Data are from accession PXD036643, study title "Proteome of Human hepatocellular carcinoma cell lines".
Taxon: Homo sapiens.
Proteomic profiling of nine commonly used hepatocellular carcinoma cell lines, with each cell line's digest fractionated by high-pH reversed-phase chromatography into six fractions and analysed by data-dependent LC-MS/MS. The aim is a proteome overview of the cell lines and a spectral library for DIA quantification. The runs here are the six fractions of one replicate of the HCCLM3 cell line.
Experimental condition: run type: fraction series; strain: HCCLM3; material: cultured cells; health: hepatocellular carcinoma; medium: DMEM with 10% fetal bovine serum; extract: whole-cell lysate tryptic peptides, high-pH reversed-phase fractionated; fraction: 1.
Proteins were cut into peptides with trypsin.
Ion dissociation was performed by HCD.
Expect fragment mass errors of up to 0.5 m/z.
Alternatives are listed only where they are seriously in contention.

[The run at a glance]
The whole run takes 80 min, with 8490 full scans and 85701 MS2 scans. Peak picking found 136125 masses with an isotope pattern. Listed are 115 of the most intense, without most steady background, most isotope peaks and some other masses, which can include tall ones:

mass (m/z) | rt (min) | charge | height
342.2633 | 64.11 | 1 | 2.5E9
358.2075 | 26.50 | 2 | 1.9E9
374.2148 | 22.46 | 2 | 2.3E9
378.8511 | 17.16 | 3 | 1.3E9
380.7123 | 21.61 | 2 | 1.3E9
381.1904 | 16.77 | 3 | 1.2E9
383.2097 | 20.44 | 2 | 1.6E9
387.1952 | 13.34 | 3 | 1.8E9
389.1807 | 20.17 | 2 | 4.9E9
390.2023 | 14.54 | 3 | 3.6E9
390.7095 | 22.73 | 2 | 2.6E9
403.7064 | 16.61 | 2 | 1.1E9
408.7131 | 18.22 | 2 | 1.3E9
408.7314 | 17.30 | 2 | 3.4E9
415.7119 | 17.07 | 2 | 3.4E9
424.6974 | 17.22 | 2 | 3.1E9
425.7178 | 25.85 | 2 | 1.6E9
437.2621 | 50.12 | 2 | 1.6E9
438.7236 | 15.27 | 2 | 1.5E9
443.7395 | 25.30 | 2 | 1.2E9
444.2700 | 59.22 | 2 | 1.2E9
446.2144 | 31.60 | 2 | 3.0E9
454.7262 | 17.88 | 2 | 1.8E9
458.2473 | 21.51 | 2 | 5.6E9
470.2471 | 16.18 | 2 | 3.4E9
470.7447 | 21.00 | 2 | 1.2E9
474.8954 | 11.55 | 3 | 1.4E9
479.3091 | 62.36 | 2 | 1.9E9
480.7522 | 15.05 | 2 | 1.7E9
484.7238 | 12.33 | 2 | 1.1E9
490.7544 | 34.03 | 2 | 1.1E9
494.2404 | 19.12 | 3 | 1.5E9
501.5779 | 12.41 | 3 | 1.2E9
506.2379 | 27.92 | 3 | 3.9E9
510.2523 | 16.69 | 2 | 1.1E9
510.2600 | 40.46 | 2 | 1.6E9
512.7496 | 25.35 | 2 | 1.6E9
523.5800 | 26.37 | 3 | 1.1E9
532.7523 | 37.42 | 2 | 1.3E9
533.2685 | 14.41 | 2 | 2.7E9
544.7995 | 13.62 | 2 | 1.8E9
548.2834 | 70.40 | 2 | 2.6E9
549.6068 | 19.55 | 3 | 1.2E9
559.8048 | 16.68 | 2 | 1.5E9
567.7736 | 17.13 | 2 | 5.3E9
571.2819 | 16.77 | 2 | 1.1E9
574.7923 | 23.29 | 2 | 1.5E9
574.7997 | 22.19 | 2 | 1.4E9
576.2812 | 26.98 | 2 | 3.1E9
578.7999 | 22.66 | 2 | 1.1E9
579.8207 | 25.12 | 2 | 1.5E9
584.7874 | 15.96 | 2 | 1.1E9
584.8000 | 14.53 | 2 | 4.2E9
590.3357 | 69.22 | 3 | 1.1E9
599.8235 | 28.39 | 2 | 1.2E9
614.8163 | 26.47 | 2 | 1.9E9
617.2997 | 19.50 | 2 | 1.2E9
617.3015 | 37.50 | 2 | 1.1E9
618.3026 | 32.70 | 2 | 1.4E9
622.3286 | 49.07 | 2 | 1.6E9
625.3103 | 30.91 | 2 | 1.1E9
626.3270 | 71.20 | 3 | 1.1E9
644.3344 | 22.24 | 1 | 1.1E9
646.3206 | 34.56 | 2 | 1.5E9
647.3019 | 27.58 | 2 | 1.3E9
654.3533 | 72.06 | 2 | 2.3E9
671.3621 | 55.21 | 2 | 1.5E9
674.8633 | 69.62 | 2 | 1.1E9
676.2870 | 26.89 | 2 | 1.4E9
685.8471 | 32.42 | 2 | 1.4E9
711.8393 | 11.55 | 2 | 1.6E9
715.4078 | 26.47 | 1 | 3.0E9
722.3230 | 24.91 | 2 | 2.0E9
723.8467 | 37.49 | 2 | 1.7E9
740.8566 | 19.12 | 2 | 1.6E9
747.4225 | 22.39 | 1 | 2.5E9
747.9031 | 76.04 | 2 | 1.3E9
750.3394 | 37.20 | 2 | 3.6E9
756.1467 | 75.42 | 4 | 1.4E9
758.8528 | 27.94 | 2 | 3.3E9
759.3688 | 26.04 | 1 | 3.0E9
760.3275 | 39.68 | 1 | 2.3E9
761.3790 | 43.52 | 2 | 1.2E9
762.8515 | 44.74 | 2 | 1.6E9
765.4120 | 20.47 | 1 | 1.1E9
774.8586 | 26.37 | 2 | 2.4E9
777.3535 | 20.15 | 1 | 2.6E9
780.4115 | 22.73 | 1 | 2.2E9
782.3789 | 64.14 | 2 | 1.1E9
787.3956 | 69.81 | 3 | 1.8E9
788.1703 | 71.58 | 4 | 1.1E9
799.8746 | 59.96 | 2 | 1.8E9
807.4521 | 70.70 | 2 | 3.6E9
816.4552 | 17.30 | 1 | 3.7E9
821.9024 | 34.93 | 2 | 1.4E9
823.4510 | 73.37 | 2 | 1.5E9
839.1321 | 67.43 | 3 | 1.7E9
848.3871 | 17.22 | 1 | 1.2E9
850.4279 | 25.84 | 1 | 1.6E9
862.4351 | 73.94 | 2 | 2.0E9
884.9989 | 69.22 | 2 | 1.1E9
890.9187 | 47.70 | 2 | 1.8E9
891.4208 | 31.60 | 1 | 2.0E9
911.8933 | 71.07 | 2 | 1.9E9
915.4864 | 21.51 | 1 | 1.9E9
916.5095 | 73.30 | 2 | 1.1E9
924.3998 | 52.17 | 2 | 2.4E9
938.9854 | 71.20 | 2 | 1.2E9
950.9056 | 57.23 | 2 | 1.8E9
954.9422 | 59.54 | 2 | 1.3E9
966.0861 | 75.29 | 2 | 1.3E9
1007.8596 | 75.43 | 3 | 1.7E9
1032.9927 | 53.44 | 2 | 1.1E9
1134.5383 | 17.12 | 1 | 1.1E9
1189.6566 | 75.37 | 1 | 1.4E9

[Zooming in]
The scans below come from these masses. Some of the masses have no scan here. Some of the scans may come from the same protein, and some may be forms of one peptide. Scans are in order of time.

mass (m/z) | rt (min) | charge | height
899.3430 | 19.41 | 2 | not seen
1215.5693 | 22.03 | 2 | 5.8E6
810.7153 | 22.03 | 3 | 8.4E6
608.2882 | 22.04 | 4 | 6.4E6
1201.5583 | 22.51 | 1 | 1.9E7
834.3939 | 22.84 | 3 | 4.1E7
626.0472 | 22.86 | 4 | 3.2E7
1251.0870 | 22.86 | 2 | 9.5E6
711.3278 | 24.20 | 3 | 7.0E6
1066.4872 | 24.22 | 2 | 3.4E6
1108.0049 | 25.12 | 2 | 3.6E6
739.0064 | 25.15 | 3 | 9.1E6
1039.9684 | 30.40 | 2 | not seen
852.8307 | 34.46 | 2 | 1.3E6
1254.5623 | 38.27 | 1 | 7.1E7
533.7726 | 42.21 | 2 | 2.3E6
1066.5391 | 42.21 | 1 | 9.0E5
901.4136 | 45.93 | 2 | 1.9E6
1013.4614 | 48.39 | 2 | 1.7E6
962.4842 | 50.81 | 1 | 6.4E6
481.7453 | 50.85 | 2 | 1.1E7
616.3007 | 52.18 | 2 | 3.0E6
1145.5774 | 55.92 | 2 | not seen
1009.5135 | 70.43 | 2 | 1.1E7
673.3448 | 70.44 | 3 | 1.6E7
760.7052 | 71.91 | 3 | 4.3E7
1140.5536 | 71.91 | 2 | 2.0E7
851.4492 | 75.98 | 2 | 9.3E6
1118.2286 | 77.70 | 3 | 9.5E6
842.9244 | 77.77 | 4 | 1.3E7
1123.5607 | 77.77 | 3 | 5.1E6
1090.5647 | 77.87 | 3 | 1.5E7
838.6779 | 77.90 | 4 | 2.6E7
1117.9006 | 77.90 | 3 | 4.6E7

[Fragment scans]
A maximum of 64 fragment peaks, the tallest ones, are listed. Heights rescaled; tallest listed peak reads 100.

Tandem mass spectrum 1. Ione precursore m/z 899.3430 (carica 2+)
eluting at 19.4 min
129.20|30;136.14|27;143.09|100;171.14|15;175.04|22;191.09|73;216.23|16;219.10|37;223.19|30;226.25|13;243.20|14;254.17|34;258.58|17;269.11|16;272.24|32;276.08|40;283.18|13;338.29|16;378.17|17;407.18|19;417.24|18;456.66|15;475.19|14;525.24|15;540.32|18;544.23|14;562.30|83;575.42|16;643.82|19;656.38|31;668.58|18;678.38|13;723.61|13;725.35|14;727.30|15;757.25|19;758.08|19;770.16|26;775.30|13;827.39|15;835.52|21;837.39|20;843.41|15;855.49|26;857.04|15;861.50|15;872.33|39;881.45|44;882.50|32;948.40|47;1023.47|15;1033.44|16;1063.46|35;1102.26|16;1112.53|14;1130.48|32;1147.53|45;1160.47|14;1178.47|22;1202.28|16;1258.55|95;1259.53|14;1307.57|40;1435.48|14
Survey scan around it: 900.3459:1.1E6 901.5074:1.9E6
Annotation: none made
Candidates: none found

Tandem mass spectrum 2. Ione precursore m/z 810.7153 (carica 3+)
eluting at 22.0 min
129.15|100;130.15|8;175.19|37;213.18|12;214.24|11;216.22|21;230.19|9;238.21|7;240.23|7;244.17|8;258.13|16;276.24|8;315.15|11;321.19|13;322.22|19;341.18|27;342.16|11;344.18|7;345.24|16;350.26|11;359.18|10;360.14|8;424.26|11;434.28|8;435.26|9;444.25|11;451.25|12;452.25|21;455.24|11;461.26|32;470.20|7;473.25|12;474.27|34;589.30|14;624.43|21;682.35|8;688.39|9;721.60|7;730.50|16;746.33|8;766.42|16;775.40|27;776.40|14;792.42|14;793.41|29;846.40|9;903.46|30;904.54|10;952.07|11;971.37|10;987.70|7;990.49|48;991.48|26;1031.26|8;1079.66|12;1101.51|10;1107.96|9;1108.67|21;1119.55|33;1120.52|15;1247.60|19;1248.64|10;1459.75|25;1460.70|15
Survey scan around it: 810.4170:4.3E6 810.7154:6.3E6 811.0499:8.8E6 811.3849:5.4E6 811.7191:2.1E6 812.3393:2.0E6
Annotation: y(1) at 175.19, y(3) at 345.24, y(4) at 474.27, y(5) at 589.30, y(6) at 688.39, y(7) at 775.40, y(8) at 846.40, y(9) at 903.46, y(9) 2+ at 452.25, y(10) at 990.49, y(11) at 1119.55, y(12) at 1247.60, y(12) 2+ at 624.43, y(13) 3+ at 455.24, y(14) at 1459.75, y(14) 2+ at 730.50, y(18) 2+ at 952.07, y(19) 2+ at 987.70, y(20) 2+ at 1031.26, y(21) 2+ at 1079.66, y(22) 2+ at 1107.96, b(2) at 216.22, b(10) at 971.37, y(11)-H2O at 1101.51, y(14)-H2O 2+ at 721.60, y(7) M+1 at 776.40, y(9) M+1 at 904.54, y(10) M+1 at 991.48, y(11) M+1 at 1120.52, y(12) M+1 at 1248.64, y(14) M+1 at 1460.70
Candidates:
1) SKGPSAGEQEPDKESGASVDEVAR (confidence 98%)
Protein: a variant or close relative of Methionine aminopeptidase 2 (METAP2, P50579)

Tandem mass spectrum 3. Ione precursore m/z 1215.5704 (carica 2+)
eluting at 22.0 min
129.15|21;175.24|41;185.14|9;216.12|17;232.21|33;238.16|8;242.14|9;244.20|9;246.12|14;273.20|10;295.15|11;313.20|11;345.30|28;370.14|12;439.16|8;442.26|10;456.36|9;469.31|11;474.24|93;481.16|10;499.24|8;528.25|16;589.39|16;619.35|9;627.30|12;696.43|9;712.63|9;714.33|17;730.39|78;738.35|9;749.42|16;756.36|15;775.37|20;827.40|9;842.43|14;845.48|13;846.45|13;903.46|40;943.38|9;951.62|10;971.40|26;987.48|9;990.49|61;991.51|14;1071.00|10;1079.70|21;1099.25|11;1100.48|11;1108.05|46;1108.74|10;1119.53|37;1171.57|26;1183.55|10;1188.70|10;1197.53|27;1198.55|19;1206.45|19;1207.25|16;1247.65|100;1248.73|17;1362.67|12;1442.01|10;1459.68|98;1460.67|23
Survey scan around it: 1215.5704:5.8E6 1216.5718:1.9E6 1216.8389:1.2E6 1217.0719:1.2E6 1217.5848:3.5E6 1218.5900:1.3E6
The same neutral mass as scan 2, at another charge and at about the same time. Shared peaks include that scan's y(10), y(11), y(12), y(14), y(14) 2+, y(19) 2+, y(21) 2+ and y(22) 2+.
Annotation: y(1) at 175.24, y(2) at 246.12, y(3) at 345.30, y(4) at 474.24, y(5) at 589.39, y(7) at 775.37, y(8) at 846.45, y(9) at 903.46, y(10) at 990.49, y(11) at 1119.53, y(12) at 1247.65, y(13) at 1362.67, y(14) at 1459.68, y(14) 2+ at 730.39, y(19) 2+ at 987.48, y(21) 2+ at 1079.70, y(22) 2+ at 1108.05, b(2) at 216.12, b(3) at 273.20, b(4) at 370.14, b(6) at 528.25, b(8) at 714.33, b(9) at 842.43, b(10) at 971.40, b(12) at 1183.55, b(5)-H2O at 439.16, parent-H2O 2+ at 1206.45, y(10) M+1 at 991.51, y(12) M+1 at 1248.73, y(14) M+1 at 1460.67
Candidates:
1) SKGPSAGEQEPDKESGASVDEVAR (confidence 99%)
Protein: a variant or close relative of Methionine aminopeptidase 2 (METAP2, P50579)

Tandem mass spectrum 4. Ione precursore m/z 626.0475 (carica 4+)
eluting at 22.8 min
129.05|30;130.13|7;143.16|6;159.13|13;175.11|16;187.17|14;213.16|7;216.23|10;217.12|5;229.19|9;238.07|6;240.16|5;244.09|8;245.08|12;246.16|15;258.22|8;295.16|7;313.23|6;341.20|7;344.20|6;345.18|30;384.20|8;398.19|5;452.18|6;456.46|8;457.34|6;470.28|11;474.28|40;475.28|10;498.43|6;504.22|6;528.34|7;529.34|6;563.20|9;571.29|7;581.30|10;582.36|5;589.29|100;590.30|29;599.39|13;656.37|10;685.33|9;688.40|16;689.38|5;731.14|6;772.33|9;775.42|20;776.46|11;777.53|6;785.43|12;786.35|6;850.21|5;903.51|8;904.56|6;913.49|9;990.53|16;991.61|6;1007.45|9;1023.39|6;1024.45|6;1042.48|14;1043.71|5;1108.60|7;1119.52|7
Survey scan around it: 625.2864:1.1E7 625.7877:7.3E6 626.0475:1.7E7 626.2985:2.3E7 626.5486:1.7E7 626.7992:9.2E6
Annotation: y(1) at 175.11, y(2) at 246.16, y(3) at 345.18, y(4) at 474.28, y(5) at 589.29, y(5) 2+ at 295.16, y(6) at 688.40, y(7) at 775.42, y(9) at 903.51, y(10) at 990.53, y(11) at 1119.52, b(2) at 216.23, b(6) at 528.34, b(7) at 599.39, b(8) at 656.37, b(9) at 785.43, b(10) at 913.49, b(11) at 1042.48, b(7)-H2O at 581.30, b(11)-H2O at 1024.45, y(2)-NH3 or b(5) 2+ at 229.19, y(4) M+1 at 475.28, y(5) M+1 at 590.30, y(6) M+1 at 689.38, y(7) M+1 at 776.46, b(9) M+1 at 786.35, y(9) M+1 at 904.56, y(10) M+1 at 991.61
Candidates:
1) SKGPSAAGEQEPDKESGASVDEVAR (confidence 99%)
Protein: Methionine aminopeptidase 2 (METAP2, P50579)

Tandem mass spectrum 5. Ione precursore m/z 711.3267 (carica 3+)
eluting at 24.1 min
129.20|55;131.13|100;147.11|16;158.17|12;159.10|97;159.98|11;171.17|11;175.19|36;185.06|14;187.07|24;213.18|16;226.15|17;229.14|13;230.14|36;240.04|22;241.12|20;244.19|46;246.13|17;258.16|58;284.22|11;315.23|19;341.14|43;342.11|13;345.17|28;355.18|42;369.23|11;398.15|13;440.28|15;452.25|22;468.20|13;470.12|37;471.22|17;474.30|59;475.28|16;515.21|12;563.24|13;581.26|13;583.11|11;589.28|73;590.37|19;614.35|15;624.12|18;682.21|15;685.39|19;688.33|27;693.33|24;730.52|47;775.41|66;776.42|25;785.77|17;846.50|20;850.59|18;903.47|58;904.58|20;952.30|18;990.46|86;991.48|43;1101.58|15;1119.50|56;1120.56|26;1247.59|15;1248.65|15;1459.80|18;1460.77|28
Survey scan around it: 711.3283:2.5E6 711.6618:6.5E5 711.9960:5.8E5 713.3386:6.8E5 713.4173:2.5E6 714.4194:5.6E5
Compared with scan 4, the neutral mass is about 369.20 Da lighter. Recurring here: that scan's y(3), y(4), y(5), y(6), y(7), y(9), y(10) and y(11). Moved by the same mass: that scan's b(6) to 159.10 (b(2) here), b(7) to 230.14 (b(3) here).
Annotation: y(1) at 175.19, y(2) at 246.13, y(3) at 345.17, y(4) at 474.30, y(5) at 589.28, y(6) at 688.33, y(7) at 775.41, y(8) at 846.50, y(9) at 903.47, y(9) 2+ at 452.25, y(10) at 990.46, y(11) at 1119.50, y(12) at 1247.59, y(14) at 1459.80, y(14) 2+ at 730.52, y(18) 2+ at 952.30, b(2) at 159.10, b(3) at 230.14, y(1)-NH3 at 158.17, y(2)-NH3 at 229.14, b(5)-H2O at 398.15, a(2) at 131.13, b(11)-NH3 2+ or b(11)-H2O 2+ at 563.24, y(4) M+1 at 475.28, y(5) M+1 at 590.37, y(7) M+1 at 776.42, y(9) M+1 at 904.58, y(10) M+1 at 991.48, y(11) M+1 at 1120.56
Candidates:
1) SAAGEQEPDKESGASVDEVAR (confidence 99%)
Protein: Methionine aminopeptidase 2 (METAP2, P50579)

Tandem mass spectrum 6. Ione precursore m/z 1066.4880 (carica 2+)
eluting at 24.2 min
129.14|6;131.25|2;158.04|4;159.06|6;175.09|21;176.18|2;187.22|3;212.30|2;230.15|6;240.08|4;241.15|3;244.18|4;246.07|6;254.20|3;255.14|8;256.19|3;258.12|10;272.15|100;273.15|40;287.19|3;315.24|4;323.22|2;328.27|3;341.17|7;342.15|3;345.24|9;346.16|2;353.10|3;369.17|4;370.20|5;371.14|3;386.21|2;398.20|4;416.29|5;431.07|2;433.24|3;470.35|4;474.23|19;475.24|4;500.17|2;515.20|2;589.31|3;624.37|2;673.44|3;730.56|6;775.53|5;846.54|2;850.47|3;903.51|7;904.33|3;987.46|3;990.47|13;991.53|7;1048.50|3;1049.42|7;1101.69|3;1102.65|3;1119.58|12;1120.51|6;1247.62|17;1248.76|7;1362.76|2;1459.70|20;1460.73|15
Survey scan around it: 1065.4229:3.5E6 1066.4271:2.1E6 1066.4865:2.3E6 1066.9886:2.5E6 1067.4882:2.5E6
The same neutral mass as scan 5, at another charge and at about the same time. The peaks in common include scan 5's y(5), y(7), y(8), y(9), y(10), y(11), y(12) and y(14).
Annotation: y(1) at 175.09, y(2) at 246.07, y(3) at 345.24, y(4) at 474.23, y(5) at 589.31, y(7) at 775.53, y(8) at 846.54, y(9) at 903.51, y(10) at 990.47, y(11) at 1119.58, y(12) at 1247.62, y(12) 2+ at 624.37, y(13) at 1362.76, y(14) at 1459.70, y(19) 2+ at 987.46, b(2) at 159.06, b(3) at 230.15, b(4) at 287.19, b(5) at 416.29, y(1)-NH3 at 158.04, y(3)-NH3 at 328.27, b(5)-H2O at 398.20, y(4) M+1 at 475.24, y(9) M+1 at 904.33, y(10) M+1 at 991.53, y(11) M+1 at 1120.51, y(12) M+1 at 1248.76, y(14) M+1 at 1460.73
Candidates:
1) SAAGEQEPDKESGASVDEVAR (confidence 99%)
Protein: Methionine aminopeptidase 2 (METAP2, P50579)

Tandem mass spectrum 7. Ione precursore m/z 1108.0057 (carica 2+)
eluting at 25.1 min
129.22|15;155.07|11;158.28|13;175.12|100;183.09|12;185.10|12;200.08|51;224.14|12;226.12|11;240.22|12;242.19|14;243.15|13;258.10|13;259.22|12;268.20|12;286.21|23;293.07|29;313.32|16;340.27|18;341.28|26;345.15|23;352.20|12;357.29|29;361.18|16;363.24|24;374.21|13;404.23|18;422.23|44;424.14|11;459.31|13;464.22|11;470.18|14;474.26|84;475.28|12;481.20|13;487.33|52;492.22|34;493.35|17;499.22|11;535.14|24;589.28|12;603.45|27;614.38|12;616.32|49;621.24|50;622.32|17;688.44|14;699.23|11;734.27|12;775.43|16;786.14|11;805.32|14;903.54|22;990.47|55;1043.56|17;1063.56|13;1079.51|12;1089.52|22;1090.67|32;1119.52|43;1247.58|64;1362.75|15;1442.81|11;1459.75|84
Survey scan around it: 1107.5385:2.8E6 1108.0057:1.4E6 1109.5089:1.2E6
Compared with scan 2, the neutral mass is about 215.13 Da lighter. Recurring here: scan 2's y(5), y(6), y(7), y(9), y(10), y(11), y(12) and y(14).
Annotation: y(1) at 175.12, y(3) at 345.15, y(4) at 474.26, y(5) at 589.28, y(6) at 688.44, y(7) at 775.43, y(9) at 903.54, y(10) at 990.47, y(11) at 1119.52, y(12) at 1247.58, y(13) at 1362.75, y(14) at 1459.75, b(2) at 155.07, b(3) at 242.19, b(6) at 499.22, b(3)-H2O at 224.14, b(5)-H2O at 352.20, b(6)-H2O at 481.20, y(21) 2+ or b(11)-NH3 at 1079.51, y(4) M+1 at 475.28
Candidates:
1) GPSAGEQEPDKESGASVDEVAR (confidence 99%)
Protein: a variant or close relative of Methionine aminopeptidase 2 (METAP2, P50579)

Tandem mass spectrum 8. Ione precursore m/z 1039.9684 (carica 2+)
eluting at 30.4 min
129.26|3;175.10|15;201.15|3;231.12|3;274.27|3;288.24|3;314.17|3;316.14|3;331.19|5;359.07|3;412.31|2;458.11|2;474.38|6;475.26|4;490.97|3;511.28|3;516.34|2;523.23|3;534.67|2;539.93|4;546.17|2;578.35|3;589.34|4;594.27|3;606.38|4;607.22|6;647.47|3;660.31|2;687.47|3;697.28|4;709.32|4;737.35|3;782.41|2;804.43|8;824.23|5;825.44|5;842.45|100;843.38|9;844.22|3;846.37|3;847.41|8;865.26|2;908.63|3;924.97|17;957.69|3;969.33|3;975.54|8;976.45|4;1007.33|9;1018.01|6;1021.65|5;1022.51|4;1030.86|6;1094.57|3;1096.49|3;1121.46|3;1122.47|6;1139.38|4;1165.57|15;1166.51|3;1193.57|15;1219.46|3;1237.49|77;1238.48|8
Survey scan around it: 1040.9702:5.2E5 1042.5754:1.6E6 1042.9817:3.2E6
Annotation: y(1) at 175.10, y(6) at 546.17, y(10) at 842.45, y(22) 2+ at 924.97, b(2) at 231.12, b(4) at 359.07, b(8) at 737.35, b(10) at 865.26, b(13) at 1122.47, b(14) at 1237.49, b(5)-H2O at 412.31, b(6)-H2O at 511.28, b(10)-H2O at 847.41, b(12)-H2O at 975.54, b(14)-H2O at 1219.46, a(4) at 331.19, a(8) at 709.32, y(10) M+1 at 843.38, b(12)-H2O M+1 at 976.45, b(14) M+1 at 1238.48
Candidates:
1) TEAGAVGEAGGAEDPGAAAGGSVR, carrying a sodium ion in place of a proton (+21.982 Da) at an undetermined site (confidence 40%)
2) other (confidence 60%)
Protein: Nonsense-mediated mRNA decay factor SMG8 (SMG8, Q8ND04), if the peptide is right

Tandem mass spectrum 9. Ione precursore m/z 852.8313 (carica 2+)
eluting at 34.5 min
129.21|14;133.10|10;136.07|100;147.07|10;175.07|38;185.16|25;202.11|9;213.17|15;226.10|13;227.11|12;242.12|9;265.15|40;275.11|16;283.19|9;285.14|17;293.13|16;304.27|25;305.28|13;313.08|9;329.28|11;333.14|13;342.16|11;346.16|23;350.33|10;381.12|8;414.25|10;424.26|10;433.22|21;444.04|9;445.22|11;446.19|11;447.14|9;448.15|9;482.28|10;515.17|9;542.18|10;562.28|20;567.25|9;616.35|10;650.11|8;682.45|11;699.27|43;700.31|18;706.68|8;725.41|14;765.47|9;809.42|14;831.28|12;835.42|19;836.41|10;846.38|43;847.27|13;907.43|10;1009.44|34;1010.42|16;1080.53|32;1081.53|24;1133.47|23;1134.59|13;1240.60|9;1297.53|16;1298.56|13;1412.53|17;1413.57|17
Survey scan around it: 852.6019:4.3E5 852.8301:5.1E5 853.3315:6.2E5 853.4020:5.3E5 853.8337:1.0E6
Annotation: y(1) at 175.07, y(2) at 304.27, y(3) at 433.22, y(4) at 562.28, y(5) at 699.27, y(6) at 846.38, y(7) at 1009.44, y(8) at 1080.53, y(9) at 1240.60, y(10) at 1297.53, y(11) at 1412.53, b(2) at 293.13, b(2)-H2O at 275.11, b(4)-NH3 at 448.15, a(2) at 265.15, a(7) at 831.28, y(5) M+1 at 700.31, y(6) M+1 at 847.27, y(7) M+1 at 1010.42, y(8) M+1 at 1081.53, y(10) M+1 at 1298.56, y(11) M+1 at 1413.57
Candidates:
1) YEN(+0.98)GC(+57.02)AYFHEEER (confidence 90%)
Protein: Pyridoxal-dependent decarboxylase domain-containing protein 1 (PDXDC1, Q6P996) (or a close relative)

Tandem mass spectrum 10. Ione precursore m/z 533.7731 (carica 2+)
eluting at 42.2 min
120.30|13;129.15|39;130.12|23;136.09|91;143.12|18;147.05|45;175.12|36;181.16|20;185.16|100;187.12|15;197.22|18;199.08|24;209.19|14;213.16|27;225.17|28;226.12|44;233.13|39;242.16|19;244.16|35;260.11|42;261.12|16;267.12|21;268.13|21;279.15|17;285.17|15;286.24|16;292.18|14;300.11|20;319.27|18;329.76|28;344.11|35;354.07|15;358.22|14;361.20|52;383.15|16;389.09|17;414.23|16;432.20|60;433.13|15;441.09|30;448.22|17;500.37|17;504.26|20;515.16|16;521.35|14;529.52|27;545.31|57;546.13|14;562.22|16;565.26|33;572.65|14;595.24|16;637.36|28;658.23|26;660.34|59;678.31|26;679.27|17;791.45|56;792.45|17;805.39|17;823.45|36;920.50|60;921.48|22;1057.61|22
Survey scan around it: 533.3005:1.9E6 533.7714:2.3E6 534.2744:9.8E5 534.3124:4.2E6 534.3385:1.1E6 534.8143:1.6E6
Annotation: y(1) at 147.05, y(2) at 260.11, y(3) at 361.20, y(4) at 432.20, y(5) at 545.31, y(6) at 660.34, y(7) at 823.45, b(2) at 244.16, b(8) at 920.50, y(1)-H2O at 129.15, y(2)-H2O at 242.16, y(4)-H2O at 414.23, y(7)-H2O at 805.39, b(2)-H2O at 226.12, b(3)-H2O at 389.09, a(6) at 678.31, imm(Y) at 136.09, y(4) M+1 at 433.13, y(5) M+1 at 546.13, b(8) M+1 at 921.48
Candidates:
1) ENYDLATLK (confidence 99%)
Protein: General transcription factor II-I (GTF2I, P78347) (or a close relative)

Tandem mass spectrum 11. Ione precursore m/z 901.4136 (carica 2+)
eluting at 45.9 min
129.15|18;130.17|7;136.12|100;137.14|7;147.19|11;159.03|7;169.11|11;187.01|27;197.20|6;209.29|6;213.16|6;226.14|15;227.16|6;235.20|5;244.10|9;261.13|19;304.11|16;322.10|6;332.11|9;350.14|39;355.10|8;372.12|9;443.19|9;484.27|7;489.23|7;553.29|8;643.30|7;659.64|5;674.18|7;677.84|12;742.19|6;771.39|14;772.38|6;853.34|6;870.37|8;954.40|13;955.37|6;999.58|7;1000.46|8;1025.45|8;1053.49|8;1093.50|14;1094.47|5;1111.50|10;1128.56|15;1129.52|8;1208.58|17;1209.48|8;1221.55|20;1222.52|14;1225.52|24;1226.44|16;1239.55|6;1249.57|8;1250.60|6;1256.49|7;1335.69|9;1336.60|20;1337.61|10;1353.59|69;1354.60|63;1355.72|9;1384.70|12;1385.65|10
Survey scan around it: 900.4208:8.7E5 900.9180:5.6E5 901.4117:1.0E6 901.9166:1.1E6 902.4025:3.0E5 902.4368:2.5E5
Annotation: y(1) at 147.19, y(2) at 261.13, y(4) at 553.29, y(8) 2+ at 489.23, y(9) at 1128.56, y(10) at 1256.49, y(11) at 1353.59, b(2) at 187.01, b(3) at 350.14, b(6) at 674.18, b(8) at 954.40, b(9) at 1053.49, b(11) at 1249.57, y(1)-H2O at 129.15, y(2)-NH3 at 244.10, y(3)-H2O at 372.12, y(9)-NH3 at 1111.50, y(10)-NH3 at 1239.55, y(11)-H2O at 1335.69, y(11)-NH3 at 1336.60, b(2)-H2O at 169.11, b(3)-H2O at 332.11, a(2) at 159.03, a(3) at 322.10, a(9) at 1025.45, a(11) at 1221.55, imm(Y) at 136.12, b(8) M+1 at 955.37, y(9) M+1 at 1129.52, b(11) M+1 at 1250.60, y(11)-NH3 M+1 at 1337.61, y(11) M+1 at 1354.60
Candidates:
1) EGYVPQEEVPVYENK + a sodium ion in place of a proton (+21.982 Da) (site open) (confidence 90%)
Protein: Partner of Y14 and mago (PYM1, Q9BRP8)

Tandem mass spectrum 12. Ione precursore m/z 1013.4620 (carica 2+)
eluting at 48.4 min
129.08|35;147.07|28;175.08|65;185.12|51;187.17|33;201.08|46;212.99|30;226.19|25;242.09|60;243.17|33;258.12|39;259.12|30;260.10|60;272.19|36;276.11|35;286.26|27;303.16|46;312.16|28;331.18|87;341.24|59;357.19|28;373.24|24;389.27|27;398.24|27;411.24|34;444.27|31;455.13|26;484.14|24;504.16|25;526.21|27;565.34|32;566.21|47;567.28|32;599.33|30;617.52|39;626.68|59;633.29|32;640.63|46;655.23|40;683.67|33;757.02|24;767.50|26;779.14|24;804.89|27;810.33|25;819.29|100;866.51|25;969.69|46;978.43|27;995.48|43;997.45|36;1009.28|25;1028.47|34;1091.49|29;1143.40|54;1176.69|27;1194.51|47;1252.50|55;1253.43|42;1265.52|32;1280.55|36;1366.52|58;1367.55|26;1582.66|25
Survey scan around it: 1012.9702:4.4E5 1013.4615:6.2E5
Annotation: none made
Candidates: no peptide assigned

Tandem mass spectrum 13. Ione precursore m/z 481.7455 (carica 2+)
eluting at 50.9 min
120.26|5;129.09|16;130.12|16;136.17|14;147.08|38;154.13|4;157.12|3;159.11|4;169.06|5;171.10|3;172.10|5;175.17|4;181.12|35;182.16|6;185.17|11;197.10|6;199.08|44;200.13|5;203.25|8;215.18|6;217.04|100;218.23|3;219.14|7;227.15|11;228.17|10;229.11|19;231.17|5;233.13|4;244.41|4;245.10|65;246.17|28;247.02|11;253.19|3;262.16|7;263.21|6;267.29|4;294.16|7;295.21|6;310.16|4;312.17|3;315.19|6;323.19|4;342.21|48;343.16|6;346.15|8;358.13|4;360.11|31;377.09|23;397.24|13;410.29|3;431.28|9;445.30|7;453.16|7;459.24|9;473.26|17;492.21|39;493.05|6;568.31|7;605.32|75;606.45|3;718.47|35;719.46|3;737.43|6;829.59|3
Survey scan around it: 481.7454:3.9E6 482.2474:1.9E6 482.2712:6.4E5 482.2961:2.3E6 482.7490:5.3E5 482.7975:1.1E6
Annotation: y(1) at 147.08, y(2) at 246.17, y(3) at 377.09, y(4) at 492.21, y(5) at 605.32, y(6) at 718.47, b(2) at 245.10, b(3) at 358.13, y(1)-H2O at 129.09, y(1)-NH3 at 130.12, y(2)-NH3 at 229.11, b(2)-H2O at 227.15, b(4)-H2O at 453.16, b(5)-H2O at 568.31, a(2) at 217.04, y(6) 2+ or y(3)-NH3 at 360.11, y(4) M+1 at 493.05, y(5) M+1 at 606.45, y(6) M+1 at 719.46
Candidates:
1) DEIIDMVK (confidence 99%)
Protein: U6 snRNA-associated Sm-like protein LSm4 (LSM4, Q9Y4Z0)

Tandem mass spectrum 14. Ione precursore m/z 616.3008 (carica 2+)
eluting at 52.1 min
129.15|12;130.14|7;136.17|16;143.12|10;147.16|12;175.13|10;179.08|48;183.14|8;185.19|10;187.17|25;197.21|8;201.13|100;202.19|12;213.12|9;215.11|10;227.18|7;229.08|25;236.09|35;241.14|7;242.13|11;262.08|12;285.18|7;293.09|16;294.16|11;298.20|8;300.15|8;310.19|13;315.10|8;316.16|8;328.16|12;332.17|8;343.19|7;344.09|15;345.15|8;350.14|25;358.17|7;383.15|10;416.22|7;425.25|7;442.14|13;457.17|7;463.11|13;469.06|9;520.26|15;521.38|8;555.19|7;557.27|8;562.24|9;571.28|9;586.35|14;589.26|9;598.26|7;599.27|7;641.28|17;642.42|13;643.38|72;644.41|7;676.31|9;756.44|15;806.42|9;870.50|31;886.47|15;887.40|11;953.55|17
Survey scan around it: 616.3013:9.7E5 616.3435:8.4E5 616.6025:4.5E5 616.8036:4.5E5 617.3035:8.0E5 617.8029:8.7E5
Annotation: y(1) at 147.16, y(4) at 589.26, b(2) at 213.12, b(3) at 328.16, b(4) at 457.17, b(5) at 643.38, y(1)-H2O at 129.15, y(2)-NH3 at 293.09, y(4)-H2O at 571.28, y(6)-H2O at 886.47, a(2) at 185.19, a(3) at 300.15, y(2) or b(3)-H2O at 310.19, imm(Y) at 136.17, b(5) M+1 at 644.41
Candidates:
1) VLDEWKEYK plus a sodium ion in place of a proton (+21.982 Da), site not determined (confidence 90%)
Protein: m7GpppN-mRNA hydrolase (DCP2, Q8IU60)

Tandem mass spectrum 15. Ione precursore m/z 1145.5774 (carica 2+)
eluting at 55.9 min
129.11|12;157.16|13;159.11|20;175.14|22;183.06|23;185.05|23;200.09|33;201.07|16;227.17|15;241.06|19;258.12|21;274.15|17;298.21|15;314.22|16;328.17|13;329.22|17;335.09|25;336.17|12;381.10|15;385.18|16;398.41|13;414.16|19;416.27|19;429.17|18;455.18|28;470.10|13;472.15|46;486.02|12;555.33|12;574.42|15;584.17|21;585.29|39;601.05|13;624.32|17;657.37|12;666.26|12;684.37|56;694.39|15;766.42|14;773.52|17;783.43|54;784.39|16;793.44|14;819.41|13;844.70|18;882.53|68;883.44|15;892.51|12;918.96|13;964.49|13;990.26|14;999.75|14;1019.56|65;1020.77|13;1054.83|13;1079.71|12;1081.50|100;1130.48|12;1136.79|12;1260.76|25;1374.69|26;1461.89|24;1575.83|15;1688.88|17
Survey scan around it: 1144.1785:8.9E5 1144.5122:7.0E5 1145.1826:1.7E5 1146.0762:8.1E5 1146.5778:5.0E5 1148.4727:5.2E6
Annotation: y(1) at 175.14, y(2) at 335.09, y(3) at 472.15, y(4) at 585.29, y(5) at 684.37, y(6) at 783.43, y(7) at 882.53, y(8) at 1019.56, y(9) 2+ at 574.42, y(10) at 1260.76, y(11) at 1374.69, y(12) at 1461.89, y(13) at 1575.83, y(14) at 1688.88, b(2) at 200.09, b(3) at 329.22, b(4) at 416.27, y(1)-H2O at 157.16, y(3)-NH3 at 455.18, y(5)-H2O at 666.26, y(6)-NH3 at 766.42, b(2)-NH3 at 183.06, b(5)-H2O at 584.17, parent-H2O 2+ at 1136.79, imm(W) at 159.11, y(6) M+1 at 784.39, y(7) M+1 at 883.44
Candidates:
1) AQESWLNSNLQHVVVIHC(+57.02)R (confidence 99%)
Protein: Tensin-3 (TNS3, Q68CZ2)

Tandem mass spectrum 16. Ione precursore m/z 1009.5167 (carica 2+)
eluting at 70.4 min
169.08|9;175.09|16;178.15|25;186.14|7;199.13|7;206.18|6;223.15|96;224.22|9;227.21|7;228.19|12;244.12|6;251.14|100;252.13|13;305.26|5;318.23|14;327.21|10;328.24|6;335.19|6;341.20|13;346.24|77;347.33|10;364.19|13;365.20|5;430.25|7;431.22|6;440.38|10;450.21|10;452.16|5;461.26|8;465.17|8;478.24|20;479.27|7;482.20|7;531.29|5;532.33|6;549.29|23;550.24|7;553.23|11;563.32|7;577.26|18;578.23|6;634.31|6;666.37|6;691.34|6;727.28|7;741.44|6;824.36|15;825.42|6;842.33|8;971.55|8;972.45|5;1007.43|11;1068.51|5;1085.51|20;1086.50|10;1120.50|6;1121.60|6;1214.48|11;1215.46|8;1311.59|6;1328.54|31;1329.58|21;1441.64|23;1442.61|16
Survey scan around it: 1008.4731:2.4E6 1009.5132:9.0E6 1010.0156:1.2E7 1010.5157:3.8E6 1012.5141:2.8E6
Annotation: y(1) at 175.09, y(2) at 335.19, y(3) at 482.20, y(4) at 553.23, y(5) at 666.37, y(7) at 824.36, y(8) at 971.55, y(9) at 1085.51, y(10) at 1214.48, y(11) at 1328.54, y(12) at 1441.64, b(2) at 251.14, b(3) at 364.19, b(4) at 478.24, b(5) at 577.26, y(3)-NH3 at 465.17, y(9)-NH3 at 1068.51, y(11)-NH3 at 1311.59, b(3)-H2O at 346.24, b(4)-NH3 at 461.26, a(2) at 223.15, a(4) at 450.21, a(5) at 549.29, b(4) M+1 at 479.27, b(5) M+1 at 578.23, y(7) M+1 at 825.42, y(8) M+1 at 972.45, y(9) M+1 at 1086.50, y(10) M+1 at 1215.46, y(11) M+1 at 1329.58, y(12) M+1 at 1442.61
Candidates:
1) HLLNVINENFGTLAFC(+57.02)R (confidence 99%)
Protein: Methionine aminopeptidase 2 (METAP2, P50579)

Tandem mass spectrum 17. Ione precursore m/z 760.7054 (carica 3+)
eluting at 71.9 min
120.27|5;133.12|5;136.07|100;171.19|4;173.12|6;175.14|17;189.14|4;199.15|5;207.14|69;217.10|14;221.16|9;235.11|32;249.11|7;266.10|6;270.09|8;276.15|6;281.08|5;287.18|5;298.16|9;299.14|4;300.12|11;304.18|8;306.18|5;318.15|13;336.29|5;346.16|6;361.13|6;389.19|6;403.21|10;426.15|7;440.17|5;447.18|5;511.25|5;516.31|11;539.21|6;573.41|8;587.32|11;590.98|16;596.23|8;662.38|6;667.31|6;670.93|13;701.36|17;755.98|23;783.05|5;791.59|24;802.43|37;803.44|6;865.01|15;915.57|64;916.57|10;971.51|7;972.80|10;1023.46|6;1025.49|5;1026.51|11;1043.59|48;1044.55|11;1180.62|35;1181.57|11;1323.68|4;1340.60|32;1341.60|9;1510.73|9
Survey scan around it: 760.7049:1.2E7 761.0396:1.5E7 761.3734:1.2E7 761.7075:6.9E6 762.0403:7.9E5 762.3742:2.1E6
Annotation: y(1) at 175.14, y(2) at 304.18, y(3) at 403.21, y(4) at 516.31, y(5) at 587.32, y(6) at 701.36, y(7) at 802.43, y(8) at 915.57, y(9) at 1043.59, y(10) at 1180.62, y(10) 2+ at 590.98, y(11) at 1340.60, y(11) 2+ at 670.93, y(13) at 1510.73, y(13) 2+ at 755.98, y(14) 2+ at 791.59, y(15) 2+ at 865.01, y(17) 2+ at 972.80, y(18) 2+ at 1023.46, b(2) at 235.11, b(3) at 336.29, y(2)-NH3 at 287.18, y(9)-H2O at 1025.49, y(9)-NH3 at 1026.51, y(11)-NH3 at 1323.68, b(2)-H2O at 217.10, b(3)-H2O at 318.15, a(2) at 207.14, imm(Y) at 136.07, y(7) M+1 at 803.44, y(8) M+1 at 916.57, y(9) M+1 at 1044.55, y(10) M+1 at 1181.57, y(11) M+1 at 1341.60
Candidates:
1) YATDTFAGLC(+57.02)HQLTNALVER (confidence 99%)
Protein: COP9 signalosome complex subunit 3 (COPS3, Q9UNS2)

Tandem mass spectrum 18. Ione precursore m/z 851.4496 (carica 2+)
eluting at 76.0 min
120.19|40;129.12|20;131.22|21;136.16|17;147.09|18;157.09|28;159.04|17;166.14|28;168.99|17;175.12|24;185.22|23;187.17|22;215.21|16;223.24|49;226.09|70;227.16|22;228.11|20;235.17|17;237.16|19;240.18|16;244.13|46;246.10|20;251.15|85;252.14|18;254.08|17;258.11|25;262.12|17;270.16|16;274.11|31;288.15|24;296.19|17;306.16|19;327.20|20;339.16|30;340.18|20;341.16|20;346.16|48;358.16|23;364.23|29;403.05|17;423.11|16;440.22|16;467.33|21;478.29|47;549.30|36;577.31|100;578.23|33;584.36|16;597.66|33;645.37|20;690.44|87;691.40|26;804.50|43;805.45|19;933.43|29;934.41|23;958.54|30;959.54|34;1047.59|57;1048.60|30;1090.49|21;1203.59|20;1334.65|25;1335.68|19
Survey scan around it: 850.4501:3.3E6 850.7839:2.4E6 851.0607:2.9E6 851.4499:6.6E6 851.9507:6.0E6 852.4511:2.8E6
Compared with scan 16, the neutral mass is about 316.13 Da lighter. Recurring here: that scan's b(2), b(3), b(4) and b(5). Moved by the same mass: scan 16's y(3) to 166.14 (y(1) here), y(4) to 237.16 (y(2) here).
Annotation: y(1) at 166.14, y(2) at 237.16, b(2) at 251.15, b(3) at 364.23, b(4) at 478.29, b(5) at 577.31, b(6) at 690.44, b(7) at 804.50, b(8) at 933.43, b(8) 2+ at 467.33, b(9) at 1047.59, b(3)-H2O at 346.16, b(12)-H2O at 1334.65, a(2) at 223.24, imm(F) at 120.19, b(5) M+1 at 578.23, b(6) M+1 at 691.40, b(7) M+1 at 805.45, b(9) M+1 at 1048.60
Candidates:
1) HLLNVINENFGTLAF (confidence 99%)
Protein: Methionine aminopeptidase 2 (METAP2, P50579)

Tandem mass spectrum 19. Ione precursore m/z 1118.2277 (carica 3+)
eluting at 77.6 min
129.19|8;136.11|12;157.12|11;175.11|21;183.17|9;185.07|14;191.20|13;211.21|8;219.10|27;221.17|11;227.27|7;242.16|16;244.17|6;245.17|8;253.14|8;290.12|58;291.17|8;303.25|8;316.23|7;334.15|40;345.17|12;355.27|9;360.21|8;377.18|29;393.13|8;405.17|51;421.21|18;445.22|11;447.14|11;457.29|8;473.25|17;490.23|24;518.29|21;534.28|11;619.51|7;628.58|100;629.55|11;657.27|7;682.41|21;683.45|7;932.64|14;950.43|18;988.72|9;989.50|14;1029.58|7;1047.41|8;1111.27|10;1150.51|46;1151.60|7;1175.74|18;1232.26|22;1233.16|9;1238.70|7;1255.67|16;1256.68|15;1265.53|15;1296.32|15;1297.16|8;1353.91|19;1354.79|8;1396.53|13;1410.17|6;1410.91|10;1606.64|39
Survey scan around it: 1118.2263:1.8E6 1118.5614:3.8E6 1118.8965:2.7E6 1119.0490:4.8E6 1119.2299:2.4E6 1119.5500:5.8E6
Annotation: y(1) at 175.11, y(6) at 682.41, y(12) at 1255.67, y(12) 2+ at 628.58, y(21) 2+ at 1111.27, y(22) 2+ at 1175.74, y(23) 2+ at 1232.26, y(24) 2+ at 1296.32, y(25) 2+ at 1353.91, y(26) 2+ at 1410.17, b(2) at 219.10, b(3) at 290.12, b(4) at 421.21, b(4) 2+ at 211.21, b(5) at 534.28, y(1)-H2O at 157.12, y(12)-NH3 at 1238.70, a(2) at 191.20, y(18) 2+ or b(17)-H2O 2+ at 932.64, y(6) M+1 at 683.45, y(12) M+1 at 1256.68
Candidates:
1) AFAMIIDKLEEDISSSMTN(+0.98)STAASRPPVTLR (confidence 40%)
2) other (confidence 60%)
Protein: Poly(rC)-binding protein 2 (PCBP2, Q15366), if the peptide is right

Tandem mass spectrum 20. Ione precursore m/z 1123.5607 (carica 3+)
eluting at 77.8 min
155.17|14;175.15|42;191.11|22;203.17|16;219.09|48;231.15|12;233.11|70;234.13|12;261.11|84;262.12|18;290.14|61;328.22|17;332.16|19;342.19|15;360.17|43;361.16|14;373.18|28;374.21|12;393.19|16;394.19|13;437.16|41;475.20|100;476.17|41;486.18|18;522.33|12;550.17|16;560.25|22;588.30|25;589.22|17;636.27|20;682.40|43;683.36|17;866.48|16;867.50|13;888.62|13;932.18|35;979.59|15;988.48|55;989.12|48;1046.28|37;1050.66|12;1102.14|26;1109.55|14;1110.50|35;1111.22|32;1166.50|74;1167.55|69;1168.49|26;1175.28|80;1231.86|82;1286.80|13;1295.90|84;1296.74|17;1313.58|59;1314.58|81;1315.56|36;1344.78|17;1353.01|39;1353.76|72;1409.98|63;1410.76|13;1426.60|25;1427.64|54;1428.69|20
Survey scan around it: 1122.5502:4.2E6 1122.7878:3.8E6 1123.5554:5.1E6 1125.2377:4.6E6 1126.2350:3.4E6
Annotation: y(1) at 175.15, y(6) at 682.40, y(6) 2+ at 342.19, y(17) 2+ at 888.62, y(18) 2+ at 932.18, y(19) 2+ at 988.48, y(20) 2+ at 1046.28, y(21) 2+ at 1110.50, y(22) 2+ at 1175.28, y(23) 2+ at 1231.86, y(24) 2+ at 1295.90, y(25) 2+ at 1353.01, y(26) 2+ at 1409.98, b(2) at 219.09, b(3) at 290.14, b(4) at 437.16, b(5) at 550.17, b(6) 2+ at 332.16, y(24)-H2O 2+ at 1286.80, a(2) at 191.11, y(9)-NH3 or y(19)-H2O 2+ at 979.59, y(29) 3+ or y(10)-NH3 at 1050.66, y(6) M+1 at 683.36
Candidates:
1) AFAM(+15.99)IIDKLEEDISSSMTNSTAASRPPVTLR isolated at M+1 (confidence 35%)
2) AFAM(+15.99)IIDKLEEDISSSMTN(+0.98)STAASRPPVTLR (confidence 15%)
3) other (confidence 50%)
Protein: Poly(rC)-binding protein 2 (PCBP2, Q15366), if the peptide is right

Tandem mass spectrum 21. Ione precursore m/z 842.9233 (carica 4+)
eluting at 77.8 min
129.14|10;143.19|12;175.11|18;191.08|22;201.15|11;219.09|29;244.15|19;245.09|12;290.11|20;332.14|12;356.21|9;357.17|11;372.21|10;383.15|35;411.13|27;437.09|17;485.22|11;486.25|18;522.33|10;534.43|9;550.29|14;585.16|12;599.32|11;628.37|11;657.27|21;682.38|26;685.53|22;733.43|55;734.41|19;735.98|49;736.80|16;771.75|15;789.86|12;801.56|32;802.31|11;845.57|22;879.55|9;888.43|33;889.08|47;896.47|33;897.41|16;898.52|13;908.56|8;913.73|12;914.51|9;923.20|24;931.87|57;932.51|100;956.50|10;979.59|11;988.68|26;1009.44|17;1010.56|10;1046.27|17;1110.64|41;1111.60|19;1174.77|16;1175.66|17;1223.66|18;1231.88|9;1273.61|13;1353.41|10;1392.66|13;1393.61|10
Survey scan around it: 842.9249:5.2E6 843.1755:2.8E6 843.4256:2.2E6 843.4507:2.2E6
Annotation: y(1) at 175.11, y(6) at 682.38, y(10) 2+ at 534.43, y(12) 2+ at 628.37, y(13) 2+ at 685.53, y(14) 2+ at 735.98, y(15) 2+ at 801.56, y(17) 2+ at 888.43, y(18) 2+ at 931.87, y(19) 2+ at 988.68, y(20) 2+ at 1046.27, y(21) 2+ at 1110.64, y(23) 2+ at 1231.88, y(25) 2+ at 1353.41, b(2) at 219.09, b(3) at 290.11, b(4) at 437.09, b(5) at 550.29, b(12) at 1392.66, b(25) 3+ at 896.47, y(3)-NH3 at 372.21, y(8)-NH3 at 908.56, y(17)-H2O 2+ at 879.55, b(2)-H2O at 201.15, a(2) at 191.08, y(5) or y(11) 2+ at 585.16, y(9)-NH3 or y(19)-H2O 2+ at 979.59, b(12) M+1 at 1393.61
Candidates:
1) AFAM(+15.99)IIDKLEEDISSSMTNSTAASRPPVTLR isolated at M+1 (confidence 75%)
2) AFAM(+15.99)IIDKLEEDISSSMTN(+0.98)STAASRPPVTLR (confidence 5%)
3) other (confidence 20%)
Protein: Poly(rC)-binding protein 2 (PCBP2, Q15366), if the peptide is right

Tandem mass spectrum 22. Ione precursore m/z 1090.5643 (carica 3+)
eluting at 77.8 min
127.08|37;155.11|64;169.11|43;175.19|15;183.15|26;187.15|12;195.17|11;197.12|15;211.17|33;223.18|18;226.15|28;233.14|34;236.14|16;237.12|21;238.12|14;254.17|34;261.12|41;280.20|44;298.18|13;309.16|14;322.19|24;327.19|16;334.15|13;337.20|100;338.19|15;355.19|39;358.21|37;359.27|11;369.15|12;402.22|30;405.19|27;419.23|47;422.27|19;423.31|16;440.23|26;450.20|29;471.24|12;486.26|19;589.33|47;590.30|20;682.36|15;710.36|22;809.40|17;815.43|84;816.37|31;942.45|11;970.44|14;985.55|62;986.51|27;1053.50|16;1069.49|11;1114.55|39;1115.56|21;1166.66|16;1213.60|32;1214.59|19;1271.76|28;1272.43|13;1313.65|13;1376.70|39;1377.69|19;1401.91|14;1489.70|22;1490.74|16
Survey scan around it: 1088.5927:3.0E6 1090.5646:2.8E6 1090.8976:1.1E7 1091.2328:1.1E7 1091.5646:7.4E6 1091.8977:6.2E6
Annotation: y(1) at 175.19, y(2) at 322.19, y(3) at 419.23, y(5) at 589.33, y(7) at 815.43, y(9) at 985.55, y(10) at 1114.55, y(11) at 1213.60, y(12) at 1376.70, y(13) at 1489.70, y(20) 2+ at 1166.66, y(22) 2+ at 1271.76, y(24) 2+ at 1401.91, b(2) at 155.11, b(3) at 254.17, b(4) at 355.19, y(3)-NH3 at 402.22, b(3)-H2O at 236.14, b(4)-H2O at 337.20, b(5)-H2O at 450.20, b(7)-H2O at 710.36, b(19)-H2O 2+ at 1069.49, a(2) at 127.08, a(3) at 226.15, a(4) at 327.19, a(5) at 440.23, y(5) M+1 at 590.30, y(7) M+1 at 816.37, y(9) M+1 at 986.51, y(10) M+1 at 1115.56, y(11) M+1 at 1214.59, y(12) M+1 at 1377.69, y(13) M+1 at 1490.74
Candidates:
1) GPVTIPYPLFQSHVEDLYVEGLPEGIPFR (confidence 99%)
Protein: General transcription factor II-I (GTF2I, P78347)

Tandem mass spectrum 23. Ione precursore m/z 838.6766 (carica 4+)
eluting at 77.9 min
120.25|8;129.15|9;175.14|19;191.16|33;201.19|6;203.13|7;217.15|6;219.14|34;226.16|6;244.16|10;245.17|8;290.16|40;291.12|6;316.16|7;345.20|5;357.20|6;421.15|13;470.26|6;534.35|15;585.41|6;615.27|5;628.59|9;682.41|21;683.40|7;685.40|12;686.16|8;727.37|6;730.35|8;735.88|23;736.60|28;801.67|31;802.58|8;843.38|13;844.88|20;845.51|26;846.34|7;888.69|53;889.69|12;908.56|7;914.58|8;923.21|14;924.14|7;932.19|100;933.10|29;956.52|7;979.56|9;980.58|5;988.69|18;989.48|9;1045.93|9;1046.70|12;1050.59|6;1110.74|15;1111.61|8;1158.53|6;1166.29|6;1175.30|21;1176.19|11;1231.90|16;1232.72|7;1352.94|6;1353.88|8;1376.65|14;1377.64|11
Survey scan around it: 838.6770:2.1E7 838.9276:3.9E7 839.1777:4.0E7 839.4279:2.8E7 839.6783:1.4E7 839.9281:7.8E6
Annotation: y(1) at 175.14, y(5) at 585.41, y(6) at 682.41, y(12) 2+ at 628.59, y(13) 2+ at 685.40, y(14) 2+ at 735.88, y(15) 2+ at 801.67, y(16) 2+ at 844.88, y(17) 2+ at 888.69, y(18) 2+ at 932.19, y(19) 2+ at 988.69, y(20) 2+ at 1045.93, y(21) 2+ at 1110.74, y(22) 2+ at 1175.30, y(23) 2+ at 1231.90, b(2) at 219.14, b(3) at 290.16, b(4) at 421.15, b(12) at 1376.65, y(4)-H2O at 470.26, y(8)-NH3 at 908.56, y(10)-NH3 at 1050.59, b(2)-H2O at 201.19, a(2) at 191.16, b(5) or y(10) 2+ at 534.35, y(18)-H2O 2+ or b(26) 3+ at 923.21, y(9)-NH3 or y(19)-H2O 2+ at 979.56, y(6) M+1 at 683.40, b(12) M+1 at 1377.64
Candidates:
1) AFAMIIDKLEEDISSSMTNSTAASRPPVTLR (confidence 99%)
Protein: Poly(rC)-binding protein 2 (PCBP2, Q15366)

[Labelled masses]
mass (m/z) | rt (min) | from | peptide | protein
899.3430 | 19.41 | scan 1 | unassigned | -
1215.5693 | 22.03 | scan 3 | SKGPSAGEQEPDKESGASVDEVAR | a variant or close relative of METAP2
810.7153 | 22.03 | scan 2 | SKGPSAGEQEPDKESGASVDEVAR | a variant or close relative of METAP2
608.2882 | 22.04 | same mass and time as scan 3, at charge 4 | SKGPSAGEQEPDKESGASVDEVAR | a variant or close relative of METAP2
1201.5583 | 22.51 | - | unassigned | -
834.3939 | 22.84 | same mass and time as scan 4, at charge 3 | SKGPSAAGEQEPDKESGASVDEVAR | METAP2
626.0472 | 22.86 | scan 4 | SKGPSAAGEQEPDKESGASVDEVAR | METAP2
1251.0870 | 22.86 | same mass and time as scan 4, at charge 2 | SKGPSAAGEQEPDKESGASVDEVAR | METAP2
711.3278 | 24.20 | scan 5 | SAAGEQEPDKESGASVDEVAR | METAP2
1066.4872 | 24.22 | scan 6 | SAAGEQEPDKESGASVDEVAR | METAP2
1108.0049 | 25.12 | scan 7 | GPSAGEQEPDKESGASVDEVAR | a variant or close relative of METAP2
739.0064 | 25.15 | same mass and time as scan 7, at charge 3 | GPSAGEQEPDKESGASVDEVAR | a variant or close relative of METAP2
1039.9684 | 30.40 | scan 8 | TEAGAVGEAGGAEDPGAAAGGSVR and a sodium ion in place of a proton (+21.982 Da), position not fixed by the fragments (only a guess) | SMG8, if the peptide is right
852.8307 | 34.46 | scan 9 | YEN(+0.98)GC(+57.02)AYFHEEER | PDXDC1 (or a close relative)
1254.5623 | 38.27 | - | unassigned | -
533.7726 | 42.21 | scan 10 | ENYDLATLK | GTF2I (or a close relative)
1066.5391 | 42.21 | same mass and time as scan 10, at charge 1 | ENYDLATLK | GTF2I (or a close relative)
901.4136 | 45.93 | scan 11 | EGYVPQEEVPVYENK + a sodium ion in place of a proton (+21.982 Da) (site open) | PYM1
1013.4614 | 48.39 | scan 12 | unassigned | -
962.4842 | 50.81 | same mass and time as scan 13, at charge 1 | DEIIDMVK | LSM4
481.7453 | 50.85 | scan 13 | DEIIDMVK | LSM4
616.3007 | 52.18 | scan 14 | VLDEWKEYK + a sodium ion in place of a proton (+21.982 Da) (site open) | DCP2
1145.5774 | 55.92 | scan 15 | AQESWLNSNLQHVVVIHC(+57.02)R | TNS3
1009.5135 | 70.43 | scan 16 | HLLNVINENFGTLAFC(+57.02)R | METAP2
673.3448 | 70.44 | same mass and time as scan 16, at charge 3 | HLLNVINENFGTLAFC(+57.02)R | METAP2
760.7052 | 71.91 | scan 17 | YATDTFAGLC(+57.02)HQLTNALVER | COPS3
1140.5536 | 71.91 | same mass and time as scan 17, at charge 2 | YATDTFAGLC(+57.02)HQLTNALVER | COPS3
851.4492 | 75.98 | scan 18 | HLLNVINENFGTLAF | METAP2
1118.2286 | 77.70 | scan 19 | AFAMIIDKLEEDISSSMTN(+0.98)STAASRPPVTLR (only a guess) | PCBP2, if the peptide is right
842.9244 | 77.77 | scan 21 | AFAM(+15.99)IIDKLEEDISSSMTNSTAASRPPVTLR isolated at M+1 (uncertain) | PCBP2, if the peptide is right
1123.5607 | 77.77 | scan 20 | AFAM(+15.99)IIDKLEEDISSSMTNSTAASRPPVTLR isolated at M+1 (only a guess) | PCBP2, if the peptide is right
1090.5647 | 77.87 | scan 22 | GPVTIPYPLFQSHVEDLYVEGLPEGIPFR | GTF2I
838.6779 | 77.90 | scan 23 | AFAMIIDKLEEDISSSMTNSTAASRPPVTLR | PCBP2
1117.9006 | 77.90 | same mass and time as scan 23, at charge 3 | AFAMIIDKLEEDISSSMTNSTAASRPPVTLR | PCBP2

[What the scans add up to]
- Scans 2, 3, 4, 5, 6, 7, 16 and 18: 6 peptides of Methionine aminopeptidase 2 (METAP2, P50579) or of its close relatives.
- Scans 10 and 22: 2 peptides of General transcription factor II-I (GTF2I, P78347). These scans cover residues 163-171 and 381-409 of its 998 residues. 1 of the peptides could also come from a close relative.